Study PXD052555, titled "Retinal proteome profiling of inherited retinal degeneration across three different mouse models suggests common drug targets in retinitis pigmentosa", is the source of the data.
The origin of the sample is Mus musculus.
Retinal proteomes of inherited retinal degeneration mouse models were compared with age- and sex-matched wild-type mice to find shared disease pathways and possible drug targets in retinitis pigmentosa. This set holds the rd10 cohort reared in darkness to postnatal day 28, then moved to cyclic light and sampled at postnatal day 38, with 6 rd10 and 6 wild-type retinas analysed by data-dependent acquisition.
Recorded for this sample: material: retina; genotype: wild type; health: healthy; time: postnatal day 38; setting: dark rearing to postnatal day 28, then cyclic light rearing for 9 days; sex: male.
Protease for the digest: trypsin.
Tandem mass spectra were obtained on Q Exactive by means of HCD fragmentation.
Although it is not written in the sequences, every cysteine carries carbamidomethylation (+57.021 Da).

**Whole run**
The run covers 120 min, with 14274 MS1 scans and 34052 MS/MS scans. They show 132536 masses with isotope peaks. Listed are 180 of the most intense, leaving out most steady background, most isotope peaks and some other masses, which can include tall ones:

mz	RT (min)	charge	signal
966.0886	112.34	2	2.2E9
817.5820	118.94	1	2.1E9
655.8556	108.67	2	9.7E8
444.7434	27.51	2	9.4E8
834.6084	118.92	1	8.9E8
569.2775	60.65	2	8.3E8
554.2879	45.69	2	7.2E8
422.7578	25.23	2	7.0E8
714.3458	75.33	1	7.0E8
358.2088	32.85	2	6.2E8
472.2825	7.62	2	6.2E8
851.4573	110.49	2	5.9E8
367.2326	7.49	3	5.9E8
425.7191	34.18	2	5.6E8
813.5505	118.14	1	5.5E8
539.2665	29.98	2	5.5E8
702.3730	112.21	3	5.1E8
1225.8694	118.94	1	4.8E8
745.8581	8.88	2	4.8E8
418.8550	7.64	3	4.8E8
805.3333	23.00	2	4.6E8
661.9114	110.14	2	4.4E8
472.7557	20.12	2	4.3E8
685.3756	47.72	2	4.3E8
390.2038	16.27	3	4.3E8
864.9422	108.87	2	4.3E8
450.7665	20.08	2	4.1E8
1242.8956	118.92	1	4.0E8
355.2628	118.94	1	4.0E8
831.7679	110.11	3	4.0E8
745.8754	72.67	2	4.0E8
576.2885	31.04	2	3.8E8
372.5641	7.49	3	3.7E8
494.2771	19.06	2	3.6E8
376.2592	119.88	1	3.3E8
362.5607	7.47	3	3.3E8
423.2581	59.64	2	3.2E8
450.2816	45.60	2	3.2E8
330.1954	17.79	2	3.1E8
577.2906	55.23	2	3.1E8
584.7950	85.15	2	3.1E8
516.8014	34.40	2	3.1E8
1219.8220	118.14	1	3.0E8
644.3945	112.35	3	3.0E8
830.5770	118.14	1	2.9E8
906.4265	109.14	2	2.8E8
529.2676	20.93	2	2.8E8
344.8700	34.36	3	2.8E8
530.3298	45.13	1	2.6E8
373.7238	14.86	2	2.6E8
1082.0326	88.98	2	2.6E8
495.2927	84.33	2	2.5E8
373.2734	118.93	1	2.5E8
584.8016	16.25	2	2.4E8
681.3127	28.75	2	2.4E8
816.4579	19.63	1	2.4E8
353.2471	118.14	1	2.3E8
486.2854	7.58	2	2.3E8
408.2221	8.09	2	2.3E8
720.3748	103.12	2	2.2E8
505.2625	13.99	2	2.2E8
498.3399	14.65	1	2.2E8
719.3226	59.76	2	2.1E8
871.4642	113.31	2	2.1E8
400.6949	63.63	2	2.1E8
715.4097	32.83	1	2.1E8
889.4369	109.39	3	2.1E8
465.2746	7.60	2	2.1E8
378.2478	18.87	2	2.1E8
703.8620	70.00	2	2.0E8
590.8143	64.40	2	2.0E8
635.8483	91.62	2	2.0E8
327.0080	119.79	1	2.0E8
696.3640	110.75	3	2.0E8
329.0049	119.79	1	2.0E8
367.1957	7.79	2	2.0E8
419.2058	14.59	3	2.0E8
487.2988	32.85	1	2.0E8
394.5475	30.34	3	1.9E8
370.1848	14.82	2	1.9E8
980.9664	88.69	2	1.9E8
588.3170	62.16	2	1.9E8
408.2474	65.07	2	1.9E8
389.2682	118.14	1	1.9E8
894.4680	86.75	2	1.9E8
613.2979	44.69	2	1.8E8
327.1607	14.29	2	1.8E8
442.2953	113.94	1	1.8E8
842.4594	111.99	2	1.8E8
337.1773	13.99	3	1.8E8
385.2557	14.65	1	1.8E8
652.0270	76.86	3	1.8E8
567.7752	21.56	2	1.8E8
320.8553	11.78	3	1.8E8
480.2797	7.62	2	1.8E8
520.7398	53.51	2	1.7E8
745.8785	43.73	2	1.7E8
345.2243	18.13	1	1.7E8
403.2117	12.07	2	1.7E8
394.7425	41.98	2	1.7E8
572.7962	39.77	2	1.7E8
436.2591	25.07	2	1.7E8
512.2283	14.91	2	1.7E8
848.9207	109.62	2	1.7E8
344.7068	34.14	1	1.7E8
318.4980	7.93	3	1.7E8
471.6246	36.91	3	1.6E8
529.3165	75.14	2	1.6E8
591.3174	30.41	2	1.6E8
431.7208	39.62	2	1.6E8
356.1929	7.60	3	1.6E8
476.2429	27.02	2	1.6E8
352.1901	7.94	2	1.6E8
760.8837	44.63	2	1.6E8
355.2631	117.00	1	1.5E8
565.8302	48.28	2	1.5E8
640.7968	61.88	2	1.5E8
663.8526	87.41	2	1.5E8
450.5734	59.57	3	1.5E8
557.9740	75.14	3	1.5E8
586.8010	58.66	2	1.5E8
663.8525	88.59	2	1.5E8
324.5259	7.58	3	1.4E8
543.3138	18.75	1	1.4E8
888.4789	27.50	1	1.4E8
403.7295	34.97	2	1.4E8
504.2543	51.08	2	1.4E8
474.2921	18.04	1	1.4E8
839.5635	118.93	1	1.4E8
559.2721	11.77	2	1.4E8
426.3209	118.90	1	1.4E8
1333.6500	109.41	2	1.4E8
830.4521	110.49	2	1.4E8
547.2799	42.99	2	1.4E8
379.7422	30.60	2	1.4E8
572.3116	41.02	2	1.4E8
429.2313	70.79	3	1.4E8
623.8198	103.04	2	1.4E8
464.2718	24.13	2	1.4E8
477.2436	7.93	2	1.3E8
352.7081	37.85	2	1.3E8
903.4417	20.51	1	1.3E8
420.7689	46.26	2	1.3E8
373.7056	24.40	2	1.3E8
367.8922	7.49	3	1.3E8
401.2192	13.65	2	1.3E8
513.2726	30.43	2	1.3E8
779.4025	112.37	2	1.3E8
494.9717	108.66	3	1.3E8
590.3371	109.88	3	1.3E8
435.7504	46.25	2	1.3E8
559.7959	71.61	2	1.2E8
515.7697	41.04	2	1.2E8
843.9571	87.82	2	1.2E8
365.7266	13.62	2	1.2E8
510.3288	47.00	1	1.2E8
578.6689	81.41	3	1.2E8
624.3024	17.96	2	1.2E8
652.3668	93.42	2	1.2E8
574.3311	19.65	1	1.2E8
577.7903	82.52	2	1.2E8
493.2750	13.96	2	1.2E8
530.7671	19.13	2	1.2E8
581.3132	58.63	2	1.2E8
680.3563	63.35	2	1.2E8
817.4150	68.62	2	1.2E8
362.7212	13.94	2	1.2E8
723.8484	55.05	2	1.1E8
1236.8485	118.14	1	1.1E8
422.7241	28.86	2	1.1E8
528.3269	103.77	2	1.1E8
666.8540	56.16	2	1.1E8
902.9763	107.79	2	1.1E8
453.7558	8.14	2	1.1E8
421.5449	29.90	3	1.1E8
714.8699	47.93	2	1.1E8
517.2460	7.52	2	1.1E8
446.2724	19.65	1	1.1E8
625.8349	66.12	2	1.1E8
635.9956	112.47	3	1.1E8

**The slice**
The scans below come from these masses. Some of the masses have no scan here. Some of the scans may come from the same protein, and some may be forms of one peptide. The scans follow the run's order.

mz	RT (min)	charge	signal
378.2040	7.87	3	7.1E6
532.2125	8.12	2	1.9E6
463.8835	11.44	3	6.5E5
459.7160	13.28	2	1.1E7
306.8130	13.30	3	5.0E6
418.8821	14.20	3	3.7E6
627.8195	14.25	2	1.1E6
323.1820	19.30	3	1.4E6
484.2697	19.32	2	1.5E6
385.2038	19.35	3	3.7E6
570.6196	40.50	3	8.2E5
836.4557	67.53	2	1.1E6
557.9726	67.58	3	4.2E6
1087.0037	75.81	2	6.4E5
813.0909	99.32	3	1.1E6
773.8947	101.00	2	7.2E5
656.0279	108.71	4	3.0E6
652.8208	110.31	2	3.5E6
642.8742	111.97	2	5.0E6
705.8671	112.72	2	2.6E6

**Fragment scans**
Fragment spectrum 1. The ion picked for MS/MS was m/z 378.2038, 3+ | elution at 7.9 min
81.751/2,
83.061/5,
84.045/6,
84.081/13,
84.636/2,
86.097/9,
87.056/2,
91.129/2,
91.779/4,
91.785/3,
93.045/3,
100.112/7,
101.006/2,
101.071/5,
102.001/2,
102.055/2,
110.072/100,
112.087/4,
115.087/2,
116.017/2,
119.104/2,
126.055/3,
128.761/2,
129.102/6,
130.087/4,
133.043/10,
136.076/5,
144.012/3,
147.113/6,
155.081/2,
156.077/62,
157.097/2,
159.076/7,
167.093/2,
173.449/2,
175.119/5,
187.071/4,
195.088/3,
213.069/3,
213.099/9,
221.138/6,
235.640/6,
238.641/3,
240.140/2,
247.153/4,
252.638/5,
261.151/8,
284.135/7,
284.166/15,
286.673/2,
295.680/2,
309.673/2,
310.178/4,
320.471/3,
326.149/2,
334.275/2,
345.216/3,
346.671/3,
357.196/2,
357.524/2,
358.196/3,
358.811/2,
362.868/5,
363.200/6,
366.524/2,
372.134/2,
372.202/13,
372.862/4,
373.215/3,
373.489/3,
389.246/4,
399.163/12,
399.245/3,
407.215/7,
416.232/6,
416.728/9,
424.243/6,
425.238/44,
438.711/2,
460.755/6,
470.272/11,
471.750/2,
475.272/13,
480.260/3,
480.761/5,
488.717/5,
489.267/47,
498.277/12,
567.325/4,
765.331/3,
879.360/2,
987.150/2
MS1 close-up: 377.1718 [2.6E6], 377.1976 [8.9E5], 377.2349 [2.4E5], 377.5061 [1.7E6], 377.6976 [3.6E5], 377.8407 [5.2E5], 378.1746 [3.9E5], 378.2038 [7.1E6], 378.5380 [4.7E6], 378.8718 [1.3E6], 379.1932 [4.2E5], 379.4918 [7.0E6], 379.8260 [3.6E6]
Leading candidate: QRRPPVDAGH (secure, 99%)
Peak labels: imm Q-NH3 (84.045), a1 (101.071), imm H (110.072), imm R-NH3 (112.087), y1 (156.077), internal DA-CO (159.076), internal DA (187.071), y2-H2O (195.088), y2 (213.099), b3²⁺ (221.138), b4-NH3²⁺ (261.151), y3 (284.135), b5-NH3²⁺ (309.673), y7²⁺ (346.671), precursor-H2O³⁺ (372.202), y4 (399.163), b7-H2O²⁺ (416.232), b7-NH3²⁺ (416.728), b3-NH3 (424.243), b7²⁺ (425.238), b8²⁺ (460.755), b9-H2O²⁺ (480.260), b9²⁺ (489.267)

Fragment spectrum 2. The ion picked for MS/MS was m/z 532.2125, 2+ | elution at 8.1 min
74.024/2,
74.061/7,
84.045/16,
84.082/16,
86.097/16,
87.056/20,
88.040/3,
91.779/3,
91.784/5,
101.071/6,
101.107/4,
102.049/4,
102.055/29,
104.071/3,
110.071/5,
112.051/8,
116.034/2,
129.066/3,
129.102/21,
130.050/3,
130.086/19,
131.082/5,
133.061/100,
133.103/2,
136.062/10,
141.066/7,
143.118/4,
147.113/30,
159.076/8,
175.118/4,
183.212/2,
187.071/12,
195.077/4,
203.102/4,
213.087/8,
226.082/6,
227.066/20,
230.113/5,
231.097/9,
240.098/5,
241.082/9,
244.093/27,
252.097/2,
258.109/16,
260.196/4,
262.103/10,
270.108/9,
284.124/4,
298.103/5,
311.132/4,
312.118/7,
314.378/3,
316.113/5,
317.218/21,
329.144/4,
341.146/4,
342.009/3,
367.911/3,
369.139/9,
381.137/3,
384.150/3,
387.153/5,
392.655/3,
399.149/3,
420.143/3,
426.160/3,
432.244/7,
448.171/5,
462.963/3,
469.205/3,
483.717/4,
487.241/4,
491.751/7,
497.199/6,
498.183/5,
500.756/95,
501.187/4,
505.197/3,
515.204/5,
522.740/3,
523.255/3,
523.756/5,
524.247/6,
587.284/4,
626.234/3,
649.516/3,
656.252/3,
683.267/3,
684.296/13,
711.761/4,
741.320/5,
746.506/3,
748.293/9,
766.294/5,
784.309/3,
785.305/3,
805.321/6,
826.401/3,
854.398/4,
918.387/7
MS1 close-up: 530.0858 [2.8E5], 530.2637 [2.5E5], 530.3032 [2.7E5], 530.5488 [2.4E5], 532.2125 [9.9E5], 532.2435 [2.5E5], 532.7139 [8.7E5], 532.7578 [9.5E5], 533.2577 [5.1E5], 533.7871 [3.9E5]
Leading candidate: QEAGEEGTEN (secure, 98%)
Peak labels: imm T (74.061), imm E-H2O (84.045), imm N (87.056), a1 (101.071), imm E (102.055), y1-NH3 (116.034), y1 (133.061), a2 (230.113), b2-H2O (240.098), b2-NH3 (241.082), y2-H2O (244.093), b2 (258.109), y2 (262.103), internal GEE-H2O (298.103), b3-H2O (311.132), b3-NH3 (312.118), internal GEE (316.113), b3 (329.144), b4-NH3 (369.139), internal EAGE (387.153), b5-H2O (497.199), b5-NH3 (498.183), b5 (515.204), b6-H2O (626.234), b7-H2O (683.267), b8-H2O (784.309), b8-NH3 (785.305)

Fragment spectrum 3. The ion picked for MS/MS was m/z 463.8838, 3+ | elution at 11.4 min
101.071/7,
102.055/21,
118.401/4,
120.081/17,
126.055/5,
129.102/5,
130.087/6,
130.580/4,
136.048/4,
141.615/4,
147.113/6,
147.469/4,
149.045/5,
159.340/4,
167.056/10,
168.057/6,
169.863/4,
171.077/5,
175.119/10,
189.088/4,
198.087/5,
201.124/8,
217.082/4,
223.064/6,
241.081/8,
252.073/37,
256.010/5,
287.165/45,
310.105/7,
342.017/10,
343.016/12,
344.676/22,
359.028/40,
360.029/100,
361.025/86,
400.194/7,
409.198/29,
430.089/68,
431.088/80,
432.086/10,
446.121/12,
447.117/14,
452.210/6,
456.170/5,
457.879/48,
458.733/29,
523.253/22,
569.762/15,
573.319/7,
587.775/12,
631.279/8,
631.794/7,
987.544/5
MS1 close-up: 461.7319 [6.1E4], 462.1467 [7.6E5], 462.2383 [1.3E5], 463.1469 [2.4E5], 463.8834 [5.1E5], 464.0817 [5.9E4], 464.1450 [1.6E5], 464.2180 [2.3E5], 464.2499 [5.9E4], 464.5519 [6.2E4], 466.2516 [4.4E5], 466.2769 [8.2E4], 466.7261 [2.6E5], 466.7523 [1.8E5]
Leading candidate: QSEEVEDGGGARR (secure, 99%)
Peak labels: a1 (101.071), imm E (102.055), y1 (175.119), b2-H2O (198.087), y6²⁺ (287.165), y7²⁺ (344.676), y8-H2O²⁺ (400.194), y8²⁺ (409.198), b4-H2O (456.170), precursor-H2O³⁺ (457.879), y9²⁺ (458.733), y10²⁺ (523.253), y6 (573.319), y11²⁺ (587.775)

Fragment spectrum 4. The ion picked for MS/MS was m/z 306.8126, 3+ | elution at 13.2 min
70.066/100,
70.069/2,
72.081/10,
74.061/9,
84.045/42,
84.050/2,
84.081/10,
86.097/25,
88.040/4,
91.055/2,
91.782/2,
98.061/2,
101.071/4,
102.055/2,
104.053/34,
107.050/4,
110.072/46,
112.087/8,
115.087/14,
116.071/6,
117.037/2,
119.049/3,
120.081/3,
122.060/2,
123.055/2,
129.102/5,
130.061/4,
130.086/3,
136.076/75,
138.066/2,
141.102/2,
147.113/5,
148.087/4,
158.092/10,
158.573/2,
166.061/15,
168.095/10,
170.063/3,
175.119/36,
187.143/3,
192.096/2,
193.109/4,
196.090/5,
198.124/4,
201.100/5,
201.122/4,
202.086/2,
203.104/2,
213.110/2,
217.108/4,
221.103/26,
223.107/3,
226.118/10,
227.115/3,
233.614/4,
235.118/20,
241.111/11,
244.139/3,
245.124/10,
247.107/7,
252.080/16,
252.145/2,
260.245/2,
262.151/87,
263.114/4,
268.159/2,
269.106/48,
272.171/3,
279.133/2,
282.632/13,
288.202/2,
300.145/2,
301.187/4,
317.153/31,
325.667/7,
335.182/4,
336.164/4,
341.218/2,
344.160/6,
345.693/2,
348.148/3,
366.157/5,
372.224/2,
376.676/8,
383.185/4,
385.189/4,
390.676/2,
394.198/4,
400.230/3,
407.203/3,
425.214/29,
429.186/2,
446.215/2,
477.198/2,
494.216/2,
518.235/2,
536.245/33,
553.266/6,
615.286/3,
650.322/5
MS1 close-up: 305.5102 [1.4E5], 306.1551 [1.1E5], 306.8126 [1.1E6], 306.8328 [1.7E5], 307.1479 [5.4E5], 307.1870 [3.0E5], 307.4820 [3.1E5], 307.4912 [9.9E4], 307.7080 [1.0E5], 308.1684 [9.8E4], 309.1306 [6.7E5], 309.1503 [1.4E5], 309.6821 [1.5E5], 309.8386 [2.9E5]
Leading candidate: MHPQYSR (secure, 99%)
Peak labels: imm P (70.066), imm Q-NH3 (84.045), imm Q (101.071), imm M (104.053), imm H (110.072), imm R-NH3 (112.087), imm Y (136.076), y1-NH3 (158.092), y1 (175.119), internal PQ-CO (198.124), y3²⁺ (213.110), internal PQ (226.118), internal HP (235.118), a2 (241.111), y2-H2O (244.139), y2-NH3 (245.124), y2 (262.151), b2 (269.106), y5-NH3²⁺ (317.153), y5²⁺ (325.667), b3-H2O (348.148), b3 (366.157), y6-H2O²⁺ (385.189), y6²⁺ (394.198), y3-H2O (407.203), y3 (425.214), b4 (494.216), y4-NH3 (536.245), y5 (650.322)

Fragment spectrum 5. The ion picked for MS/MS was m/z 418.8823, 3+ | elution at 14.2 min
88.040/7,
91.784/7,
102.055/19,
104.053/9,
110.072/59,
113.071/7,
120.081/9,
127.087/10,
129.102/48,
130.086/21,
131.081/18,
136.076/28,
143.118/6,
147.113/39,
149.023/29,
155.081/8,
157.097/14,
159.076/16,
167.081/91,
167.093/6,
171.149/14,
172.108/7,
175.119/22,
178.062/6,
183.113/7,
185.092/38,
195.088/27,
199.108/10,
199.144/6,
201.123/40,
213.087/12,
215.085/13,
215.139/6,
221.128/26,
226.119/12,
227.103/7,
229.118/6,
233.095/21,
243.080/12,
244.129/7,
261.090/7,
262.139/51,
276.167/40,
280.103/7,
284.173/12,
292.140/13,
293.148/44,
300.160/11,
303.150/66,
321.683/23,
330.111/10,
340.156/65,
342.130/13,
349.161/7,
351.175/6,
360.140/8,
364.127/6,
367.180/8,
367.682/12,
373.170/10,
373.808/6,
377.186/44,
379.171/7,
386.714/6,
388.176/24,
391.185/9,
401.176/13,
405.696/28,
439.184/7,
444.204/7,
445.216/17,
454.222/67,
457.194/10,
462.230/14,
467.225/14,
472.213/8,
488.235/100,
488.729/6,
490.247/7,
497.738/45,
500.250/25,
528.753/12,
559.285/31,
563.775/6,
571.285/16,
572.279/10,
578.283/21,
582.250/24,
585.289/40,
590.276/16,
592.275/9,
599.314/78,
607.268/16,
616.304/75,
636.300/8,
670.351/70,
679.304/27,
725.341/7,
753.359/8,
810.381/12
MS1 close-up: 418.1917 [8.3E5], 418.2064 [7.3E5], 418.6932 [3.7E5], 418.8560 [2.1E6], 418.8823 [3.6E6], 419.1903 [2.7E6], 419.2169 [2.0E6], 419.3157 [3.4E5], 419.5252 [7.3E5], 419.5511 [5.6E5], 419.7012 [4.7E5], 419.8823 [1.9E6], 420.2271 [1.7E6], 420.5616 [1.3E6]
Leading candidate: VVREDAPPEDK (secure, 99%)
Peak labels: imm D (88.040), imm E (102.055), y1-H2O (129.102), y1-NH3 (130.086), y1 (147.113), a2 (171.149), b2 (199.144), y2-H2O (244.129), y2 (262.139), y5²⁺ (293.148), b5²⁺ (300.160), internal PED (342.130), y3-H2O (373.170), y3 (391.185), internal RED (401.176), internal PPED (439.184), internal REDA (472.213), y4 (488.235), internal VRED (500.250), y9²⁺ (528.753), y10²⁺ (578.283), y5 (585.289), b5 (599.314), b6 (670.351)
Probable co-eluting peptide: EMSPGHGPGETR (3+, m/z 418.86): y1 (175.119), b2 (261.090), y2 (276.167), y4 (462.230), y5 (559.285), y6 (616.304), y7 (753.359), y8 (810.381)

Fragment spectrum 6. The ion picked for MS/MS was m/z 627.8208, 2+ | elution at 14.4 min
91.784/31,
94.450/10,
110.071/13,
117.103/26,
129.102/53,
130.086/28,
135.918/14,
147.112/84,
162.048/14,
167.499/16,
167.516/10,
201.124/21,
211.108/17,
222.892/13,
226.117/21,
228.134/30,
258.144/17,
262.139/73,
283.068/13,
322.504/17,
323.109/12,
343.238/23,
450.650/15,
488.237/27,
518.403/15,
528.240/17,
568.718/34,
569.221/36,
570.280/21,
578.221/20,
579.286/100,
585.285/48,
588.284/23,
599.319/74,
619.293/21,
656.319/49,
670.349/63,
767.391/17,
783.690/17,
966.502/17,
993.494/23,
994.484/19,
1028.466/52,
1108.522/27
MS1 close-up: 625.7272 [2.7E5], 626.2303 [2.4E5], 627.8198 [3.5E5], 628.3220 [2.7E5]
Same neutral mass as scan 5, in a different charge state and at about the same time. The peaks in common include scan 5's b5, b6, y1, y2, y4 and y5.
Leading candidate: VVREDAPPEDK (secure, 99%)
Peak labels: y1-H2O (129.102), y1-NH3 (130.086), y1 (147.112), y2 (262.139), y4 (488.237), y5 (585.285), b5 (599.319), y6 (656.319), b6 (670.349), b7 (767.391), b9 (993.494), b10 (1108.522)

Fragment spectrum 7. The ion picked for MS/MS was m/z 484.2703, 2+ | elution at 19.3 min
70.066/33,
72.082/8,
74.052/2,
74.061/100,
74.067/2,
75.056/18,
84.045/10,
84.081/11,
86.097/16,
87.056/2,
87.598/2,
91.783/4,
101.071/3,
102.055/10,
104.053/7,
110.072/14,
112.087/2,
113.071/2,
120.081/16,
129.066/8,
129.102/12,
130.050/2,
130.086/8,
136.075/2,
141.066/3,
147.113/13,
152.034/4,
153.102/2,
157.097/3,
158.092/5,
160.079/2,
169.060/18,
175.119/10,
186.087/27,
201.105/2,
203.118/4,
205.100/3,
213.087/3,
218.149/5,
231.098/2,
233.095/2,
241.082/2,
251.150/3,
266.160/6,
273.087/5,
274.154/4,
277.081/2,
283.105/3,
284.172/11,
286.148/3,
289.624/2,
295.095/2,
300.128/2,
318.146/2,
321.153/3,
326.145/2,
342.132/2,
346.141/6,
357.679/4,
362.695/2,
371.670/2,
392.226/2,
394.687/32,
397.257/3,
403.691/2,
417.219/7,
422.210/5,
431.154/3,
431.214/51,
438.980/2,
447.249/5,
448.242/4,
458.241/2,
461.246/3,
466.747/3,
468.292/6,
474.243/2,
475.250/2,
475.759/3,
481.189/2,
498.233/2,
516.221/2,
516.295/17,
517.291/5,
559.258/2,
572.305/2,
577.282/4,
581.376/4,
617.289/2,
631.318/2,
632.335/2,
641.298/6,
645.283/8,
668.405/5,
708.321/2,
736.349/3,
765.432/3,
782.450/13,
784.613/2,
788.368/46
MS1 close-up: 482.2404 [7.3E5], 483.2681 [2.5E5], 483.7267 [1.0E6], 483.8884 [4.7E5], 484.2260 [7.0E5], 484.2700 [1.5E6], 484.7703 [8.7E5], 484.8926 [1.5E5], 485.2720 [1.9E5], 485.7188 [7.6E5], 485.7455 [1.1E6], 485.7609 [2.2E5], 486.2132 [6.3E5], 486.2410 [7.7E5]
Leading candidate: GQNSLALHK (secure, 99%)
Peak labels: imm Q-NH3 (84.045), imm K-NH3 (84.081), imm L/I (86.097), imm N (87.056), imm Q (101.071), imm H (110.072), y1-H2O (129.102), y1-NH3 (130.086), y1 (147.113), a2 (158.092), b2-NH3 (169.060), b2 (186.087), y2-H2O (266.160), b3-NH3 (283.105), y2 (284.172), b3 (300.128), y3 (397.257), y8-NH3²⁺ (447.249), y4 (468.292), precursor-NH3²⁺ (475.759), y5 (581.376), y6 (668.405), y7 (782.450)

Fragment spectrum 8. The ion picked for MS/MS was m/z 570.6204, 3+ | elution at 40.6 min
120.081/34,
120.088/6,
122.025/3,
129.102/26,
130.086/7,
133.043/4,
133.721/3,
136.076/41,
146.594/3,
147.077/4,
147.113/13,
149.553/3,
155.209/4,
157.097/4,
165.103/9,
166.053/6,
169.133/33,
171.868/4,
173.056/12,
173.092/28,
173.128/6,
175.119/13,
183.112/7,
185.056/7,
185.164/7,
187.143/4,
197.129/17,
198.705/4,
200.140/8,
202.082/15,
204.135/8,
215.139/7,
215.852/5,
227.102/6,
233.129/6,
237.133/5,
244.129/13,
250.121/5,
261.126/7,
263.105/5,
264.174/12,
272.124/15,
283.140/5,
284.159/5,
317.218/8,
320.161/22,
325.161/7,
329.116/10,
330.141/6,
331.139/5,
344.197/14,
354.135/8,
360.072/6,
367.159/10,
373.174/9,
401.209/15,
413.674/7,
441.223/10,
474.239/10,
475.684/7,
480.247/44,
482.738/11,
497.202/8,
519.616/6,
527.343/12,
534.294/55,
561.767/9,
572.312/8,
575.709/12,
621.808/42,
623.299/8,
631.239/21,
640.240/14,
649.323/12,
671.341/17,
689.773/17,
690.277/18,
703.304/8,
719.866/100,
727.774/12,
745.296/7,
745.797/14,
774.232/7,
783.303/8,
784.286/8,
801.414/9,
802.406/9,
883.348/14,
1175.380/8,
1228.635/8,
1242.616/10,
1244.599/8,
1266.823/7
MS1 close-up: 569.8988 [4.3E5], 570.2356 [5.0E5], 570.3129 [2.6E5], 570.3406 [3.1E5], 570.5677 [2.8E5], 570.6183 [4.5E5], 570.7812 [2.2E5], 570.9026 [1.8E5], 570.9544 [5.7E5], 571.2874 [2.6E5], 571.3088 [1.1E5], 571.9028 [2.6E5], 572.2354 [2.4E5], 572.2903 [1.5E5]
Leading candidate: DGVPVSSEAERHELGK (probable, 90%)
Peak labels: y1-H2O (129.102), y1-NH3 (130.086), y1 (147.113), b2 (173.056), y2 (204.135), a3 (244.129), b3 (272.124), internal PVS (284.159), y3 (317.218), y13³⁺ (480.247), y11²⁺ (621.808), y12²⁺ (671.341), y13²⁺ (719.866), y11 (1242.616)

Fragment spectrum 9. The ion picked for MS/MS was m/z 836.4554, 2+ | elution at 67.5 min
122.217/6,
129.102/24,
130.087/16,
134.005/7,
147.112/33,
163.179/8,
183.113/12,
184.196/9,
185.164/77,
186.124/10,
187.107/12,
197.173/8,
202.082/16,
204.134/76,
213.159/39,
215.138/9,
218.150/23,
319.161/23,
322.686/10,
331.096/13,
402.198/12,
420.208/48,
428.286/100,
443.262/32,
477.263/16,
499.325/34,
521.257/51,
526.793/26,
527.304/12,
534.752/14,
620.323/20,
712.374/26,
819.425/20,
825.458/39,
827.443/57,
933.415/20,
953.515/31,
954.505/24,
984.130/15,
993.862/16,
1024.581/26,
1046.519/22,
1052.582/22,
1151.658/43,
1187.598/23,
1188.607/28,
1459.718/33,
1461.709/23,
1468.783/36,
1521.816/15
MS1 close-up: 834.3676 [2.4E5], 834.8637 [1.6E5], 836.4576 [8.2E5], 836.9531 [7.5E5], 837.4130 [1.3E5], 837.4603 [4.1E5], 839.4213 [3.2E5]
Leading candidate: RPNSGSLIQVVTTDGK (secure, 99%)
Peak labels: y1-H2O (129.102), y1-NH3 (130.087), y1 (147.112), y2-H2O (186.124), y2-NH3 (187.107), internal NS (202.082), y2 (204.134), y3 (319.161), y4-H2O (402.198), y4 (420.208), b9²⁺ (477.263), y5 (521.257), b10²⁺ (526.793), y6 (620.323), b7 (712.374), b8 (825.458), precursor-H2O²⁺ (827.443), b9 (953.515), b10 (1052.582), b11 (1151.658), b14 (1468.783)

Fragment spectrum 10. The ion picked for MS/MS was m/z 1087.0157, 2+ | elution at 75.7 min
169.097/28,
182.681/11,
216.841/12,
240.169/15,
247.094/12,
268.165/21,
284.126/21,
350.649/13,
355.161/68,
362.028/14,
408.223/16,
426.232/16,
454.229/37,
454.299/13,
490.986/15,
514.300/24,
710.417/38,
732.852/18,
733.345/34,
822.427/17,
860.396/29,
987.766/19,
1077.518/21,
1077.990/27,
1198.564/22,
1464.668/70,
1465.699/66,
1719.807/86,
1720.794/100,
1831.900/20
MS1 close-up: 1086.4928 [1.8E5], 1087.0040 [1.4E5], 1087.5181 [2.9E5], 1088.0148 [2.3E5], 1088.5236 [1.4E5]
Leading candidate: DAPAVPSAPPSYEEATSGEGLK (uncertain, 60%); or another sequence or form (uncertain, 40%)
Peak labels: internal PAV (268.165), b3 (284.126), b4 (355.161), a5 (426.232), b5 (454.229), y14²⁺ (732.852), y17²⁺ (860.396), y14 (1464.668), y17 (1719.807)

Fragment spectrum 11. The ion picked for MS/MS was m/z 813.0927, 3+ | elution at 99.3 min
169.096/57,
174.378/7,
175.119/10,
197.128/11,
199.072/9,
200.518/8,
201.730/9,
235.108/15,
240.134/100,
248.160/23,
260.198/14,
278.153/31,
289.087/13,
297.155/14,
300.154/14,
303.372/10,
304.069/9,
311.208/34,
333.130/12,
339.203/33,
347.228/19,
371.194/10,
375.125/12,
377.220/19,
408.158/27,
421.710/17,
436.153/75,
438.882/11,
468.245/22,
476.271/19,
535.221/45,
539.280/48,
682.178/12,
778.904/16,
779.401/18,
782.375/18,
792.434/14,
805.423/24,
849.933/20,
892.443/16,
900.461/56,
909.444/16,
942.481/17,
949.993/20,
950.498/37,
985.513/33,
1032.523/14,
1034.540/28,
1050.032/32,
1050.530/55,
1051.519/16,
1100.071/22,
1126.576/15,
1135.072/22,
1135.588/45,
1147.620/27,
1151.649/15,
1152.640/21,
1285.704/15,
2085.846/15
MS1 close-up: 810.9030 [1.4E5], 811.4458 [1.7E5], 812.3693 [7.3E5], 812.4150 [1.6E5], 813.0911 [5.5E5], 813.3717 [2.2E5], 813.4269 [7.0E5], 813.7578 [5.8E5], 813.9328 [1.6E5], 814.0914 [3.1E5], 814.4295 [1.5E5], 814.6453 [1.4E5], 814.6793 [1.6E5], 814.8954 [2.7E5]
Leading candidate: PAAVEAVTAAGSQHIQTLTDEVTK (secure, 99%)
Peak labels: b2 (169.096), b3 (240.134), y2 (248.160), internal AVE (300.154), a4 (311.208), b4 (339.203), y3 (347.228), internal AAVE (371.194), b5 (468.245), y4 (476.271), b6 (539.280), y14²⁺ (778.904), y14²⁺+i (779.401), y7 (805.423), y16²⁺ (849.933), y17²⁺ (900.461), y18²⁺ (949.993), y18²⁺+i (950.498), y19²⁺ (985.513), y9 (1034.540), y20²⁺ (1050.032), y20²⁺+i (1050.530), y22-NH3²⁺ (1126.576), y10 (1147.620)

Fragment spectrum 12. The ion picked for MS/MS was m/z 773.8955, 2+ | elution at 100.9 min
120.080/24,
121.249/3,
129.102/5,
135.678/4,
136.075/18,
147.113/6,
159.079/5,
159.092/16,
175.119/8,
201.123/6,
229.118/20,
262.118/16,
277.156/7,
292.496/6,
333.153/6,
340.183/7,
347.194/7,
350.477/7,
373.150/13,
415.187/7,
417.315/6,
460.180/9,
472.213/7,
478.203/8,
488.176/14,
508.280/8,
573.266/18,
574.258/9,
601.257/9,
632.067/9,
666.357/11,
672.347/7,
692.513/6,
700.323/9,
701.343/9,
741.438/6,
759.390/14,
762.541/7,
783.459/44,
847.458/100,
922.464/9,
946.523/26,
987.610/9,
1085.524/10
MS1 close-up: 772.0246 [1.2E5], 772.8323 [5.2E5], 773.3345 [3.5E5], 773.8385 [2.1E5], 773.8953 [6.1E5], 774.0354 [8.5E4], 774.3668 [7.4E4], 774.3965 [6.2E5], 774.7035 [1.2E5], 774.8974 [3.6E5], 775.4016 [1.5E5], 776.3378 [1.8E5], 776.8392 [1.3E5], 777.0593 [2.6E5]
Leading candidate: LDEGWVPLETM[Oxidation]IK (secure, 99%)
Peak labels: y1-H2O (129.102), y1 (147.113), imm W (159.092), a2 (201.123), b2 (229.118), internal PLE (340.183), internal EGW (373.150), b4 (415.187), internal DEGW (488.176), y4 (508.280), a5 (573.266), b5 (601.257), b6 (700.323), y7-CH4SO (783.459), y7 (847.458), y8 (946.523)

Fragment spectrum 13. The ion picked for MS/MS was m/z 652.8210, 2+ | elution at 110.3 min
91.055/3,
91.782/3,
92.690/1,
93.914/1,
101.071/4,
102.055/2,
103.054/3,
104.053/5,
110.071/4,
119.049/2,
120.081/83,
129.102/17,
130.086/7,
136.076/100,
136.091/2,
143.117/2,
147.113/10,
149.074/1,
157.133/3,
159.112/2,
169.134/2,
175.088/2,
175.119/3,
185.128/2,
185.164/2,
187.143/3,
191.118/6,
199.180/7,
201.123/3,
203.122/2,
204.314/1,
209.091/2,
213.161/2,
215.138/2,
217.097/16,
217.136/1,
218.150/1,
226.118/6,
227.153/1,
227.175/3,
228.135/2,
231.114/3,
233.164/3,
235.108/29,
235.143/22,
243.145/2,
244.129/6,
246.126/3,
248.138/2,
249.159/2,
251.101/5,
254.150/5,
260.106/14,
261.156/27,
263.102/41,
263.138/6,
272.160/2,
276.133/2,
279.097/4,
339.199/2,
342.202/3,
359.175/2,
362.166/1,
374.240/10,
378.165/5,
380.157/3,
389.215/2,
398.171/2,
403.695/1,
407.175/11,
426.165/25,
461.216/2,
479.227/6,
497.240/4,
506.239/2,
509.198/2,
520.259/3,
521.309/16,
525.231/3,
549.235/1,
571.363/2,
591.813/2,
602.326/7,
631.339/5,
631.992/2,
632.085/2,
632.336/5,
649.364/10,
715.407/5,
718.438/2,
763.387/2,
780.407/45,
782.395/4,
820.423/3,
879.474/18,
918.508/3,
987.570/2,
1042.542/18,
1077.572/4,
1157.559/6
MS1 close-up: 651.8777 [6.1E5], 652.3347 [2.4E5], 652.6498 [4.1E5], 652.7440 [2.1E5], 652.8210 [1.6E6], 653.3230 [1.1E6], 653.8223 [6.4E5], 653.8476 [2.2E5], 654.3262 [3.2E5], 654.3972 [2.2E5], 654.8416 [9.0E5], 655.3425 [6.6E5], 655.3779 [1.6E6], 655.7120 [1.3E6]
Leading candidate: FDYVMQFLNK (secure, 99%)
Peak labels: imm Q (101.071), imm M (104.053), imm F (120.081), y1-H2O (129.102), y1-NH3 (130.086), imm Y (136.076), y1 (147.113), internal VM-CO (203.122), internal LN (228.135), internal VM (231.114), a2 (235.108), internal YV-CO (235.143), y2-H2O (243.145), y2-NH3 (244.129), internal QF-CO (248.138), internal DY-CO (251.101), internal MQ (260.106), y2 (261.156), b2 (263.102), internal YV (263.138), internal QF (276.133), internal DY (279.097), internal VMQ (359.175), y3 (374.240), internal DYV (378.165), internal QFL (389.215), a3 (398.171), internal MQF (407.175), b3 (426.165), a4 (497.240), internal VMQF (506.239), internal MQFL (520.259), y4 (521.309), b4 (525.231), y5-NH3 (632.336), y5 (649.364), y6-NH3 (763.387), y6 (780.407), y7 (879.474), y8 (1042.542), y9 (1157.559)

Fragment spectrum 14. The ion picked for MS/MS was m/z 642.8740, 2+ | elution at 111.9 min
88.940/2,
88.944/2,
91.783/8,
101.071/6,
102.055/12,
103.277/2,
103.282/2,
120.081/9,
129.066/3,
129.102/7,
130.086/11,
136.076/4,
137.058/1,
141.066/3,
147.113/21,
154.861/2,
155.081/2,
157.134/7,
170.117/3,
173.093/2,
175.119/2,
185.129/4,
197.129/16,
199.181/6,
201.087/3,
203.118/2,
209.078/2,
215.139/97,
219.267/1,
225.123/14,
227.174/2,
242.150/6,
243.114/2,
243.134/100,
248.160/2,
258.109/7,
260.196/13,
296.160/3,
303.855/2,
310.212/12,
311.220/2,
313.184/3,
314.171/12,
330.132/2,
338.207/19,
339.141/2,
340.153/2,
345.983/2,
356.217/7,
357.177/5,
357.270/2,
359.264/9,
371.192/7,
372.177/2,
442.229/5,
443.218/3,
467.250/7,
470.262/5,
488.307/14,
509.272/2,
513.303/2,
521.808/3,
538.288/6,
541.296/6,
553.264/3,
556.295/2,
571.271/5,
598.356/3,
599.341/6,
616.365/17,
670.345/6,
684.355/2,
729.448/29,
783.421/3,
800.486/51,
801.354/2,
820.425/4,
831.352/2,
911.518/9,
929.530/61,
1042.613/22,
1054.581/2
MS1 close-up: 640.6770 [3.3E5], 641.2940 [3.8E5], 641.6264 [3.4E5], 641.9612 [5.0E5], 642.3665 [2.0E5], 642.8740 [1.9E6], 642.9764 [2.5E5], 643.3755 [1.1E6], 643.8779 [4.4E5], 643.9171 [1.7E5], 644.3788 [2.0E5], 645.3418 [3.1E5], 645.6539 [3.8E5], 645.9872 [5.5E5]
Leading candidate: ELIEALQEVLK (secure, 99%)
Peak labels: imm Q (101.071), a1 (102.055), y1-H2O (129.102), y1-NH3 (130.086), y1 (147.113), internal AL-CO (157.134), internal EA-CO (173.093), internal AL (185.129), internal LI-CO (199.181), internal EA (201.087), a2 (215.139), b2-H2O (225.123), internal LI (227.174), internal LQ (242.150), b2 (243.134), internal QE (258.109), y2 (260.196), internal IEA-H2O (296.160), internal ALQ (313.184), internal IEA (314.171), b3-H2O (338.207), b3 (356.217), internal QEV (357.177), y3 (359.264), internal LQE (371.192), internal EALQ (442.229), b4-H2O (467.250), internal LQEV (470.262), y4 (488.307), y9²⁺ (521.808), b5-H2O (538.288), b5 (556.295), y5-H2O (598.356), y5-NH3 (599.341), y5 (616.365), y6 (729.448), y7 (800.486), y8-H2O (911.518), y8 (929.530), y9 (1042.613)

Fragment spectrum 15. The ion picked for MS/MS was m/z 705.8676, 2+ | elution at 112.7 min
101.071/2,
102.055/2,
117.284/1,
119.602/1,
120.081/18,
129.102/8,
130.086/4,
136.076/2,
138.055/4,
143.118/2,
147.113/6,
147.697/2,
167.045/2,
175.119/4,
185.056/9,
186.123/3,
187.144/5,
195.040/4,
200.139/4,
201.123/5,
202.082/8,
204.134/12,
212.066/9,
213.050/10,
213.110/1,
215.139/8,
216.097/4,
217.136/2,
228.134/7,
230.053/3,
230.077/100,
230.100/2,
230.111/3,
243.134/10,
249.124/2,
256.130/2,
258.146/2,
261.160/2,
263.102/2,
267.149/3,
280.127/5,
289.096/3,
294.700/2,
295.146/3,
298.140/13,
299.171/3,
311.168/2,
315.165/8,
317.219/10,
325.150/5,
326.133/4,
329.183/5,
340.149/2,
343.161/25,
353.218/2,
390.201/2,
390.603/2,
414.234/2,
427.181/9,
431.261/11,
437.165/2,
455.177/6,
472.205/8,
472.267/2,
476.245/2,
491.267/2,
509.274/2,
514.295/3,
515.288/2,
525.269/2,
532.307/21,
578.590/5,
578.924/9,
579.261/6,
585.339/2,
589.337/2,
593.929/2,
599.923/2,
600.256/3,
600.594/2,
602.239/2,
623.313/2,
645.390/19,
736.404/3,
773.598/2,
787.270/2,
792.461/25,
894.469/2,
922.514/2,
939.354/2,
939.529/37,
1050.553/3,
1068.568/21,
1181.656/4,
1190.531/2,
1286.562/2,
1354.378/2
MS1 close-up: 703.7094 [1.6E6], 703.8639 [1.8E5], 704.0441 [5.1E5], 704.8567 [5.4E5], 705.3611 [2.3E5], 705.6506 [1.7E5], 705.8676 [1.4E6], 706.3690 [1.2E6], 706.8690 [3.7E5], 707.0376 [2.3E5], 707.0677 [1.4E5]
Leading candidate: DNLEFFLTNLGK (secure, 99%)
Peak labels: imm E (102.055), imm F (120.081), y1-H2O (129.102), y1-NH3 (130.086), y1 (147.113), y2-H2O (186.123), internal LT-CO (187.144), internal NL-CO (200.139), a2 (202.082), y2 (204.134), b2-H2O (212.066), b2-NH3 (213.050), internal LT (215.139), internal TN (216.097), internal NL (228.134), b2 (230.077), internal LE (243.134), internal FL (261.160), internal FF-CO (267.149), internal FF (295.146), a3 (315.165), y3 (317.219), b3-H2O (325.150), b3-NH3 (326.133), internal LTN (329.183), b3 (343.161), internal LEF (390.201), y4-NH3 (414.234), y4 (431.261), b4-NH3 (455.177), b4 (472.205), internal FFLT (509.274), y5-H2O (514.295), y5 (532.307), b5-NH3 (602.239), y6 (645.390), y7 (792.461), y8 (939.529), y9-H2O (1050.553), y9 (1068.568), y10 (1181.656)

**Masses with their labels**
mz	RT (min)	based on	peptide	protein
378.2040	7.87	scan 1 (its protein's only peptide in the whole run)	QRRPPVDAGH	Smim13 (rests on one peptide)
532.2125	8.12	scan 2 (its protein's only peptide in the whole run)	QEAGEEGTEN	Hmgn3 (rests on one peptide)
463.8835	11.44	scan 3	QSEEVEDGGGARR	Acsl6
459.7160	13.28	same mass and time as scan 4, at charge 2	MHPQYSR	Hk1
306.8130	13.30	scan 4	MHPQYSR	Hk1
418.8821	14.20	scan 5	VVREDAPPEDK	Cds2
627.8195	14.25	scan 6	VVREDAPPEDK	Cds2
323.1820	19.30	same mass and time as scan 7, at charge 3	GQNSLALHK	Rala
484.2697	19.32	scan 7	GQNSLALHK	Rala
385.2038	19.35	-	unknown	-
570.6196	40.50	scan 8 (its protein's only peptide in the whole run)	DGVPVSSEAERHELGK	Ergic3 (rests on one peptide)
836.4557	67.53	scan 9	RPNSGSLIQVVTTDGK	Qdpr
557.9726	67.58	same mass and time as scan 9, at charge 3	RPNSGSLIQVVTTDGK	Qdpr
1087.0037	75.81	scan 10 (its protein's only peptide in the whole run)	DAPAVPSAPPSYEEATSGEGLK (uncertain)	Faim2, if the peptide is right (rests on one peptide)
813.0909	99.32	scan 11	PAAVEAVTAAGSQHIQTLTDEVTK	Mars1
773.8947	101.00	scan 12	LDEGWVPLETM[Oxidation]IK	Ssb
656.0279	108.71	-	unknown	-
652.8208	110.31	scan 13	FDYVMQFLNK	Gls
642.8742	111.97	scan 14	ELIEALQEVLK	Cartpt (or a close relative)
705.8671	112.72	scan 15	DNLEFFLTNLGK	Fasn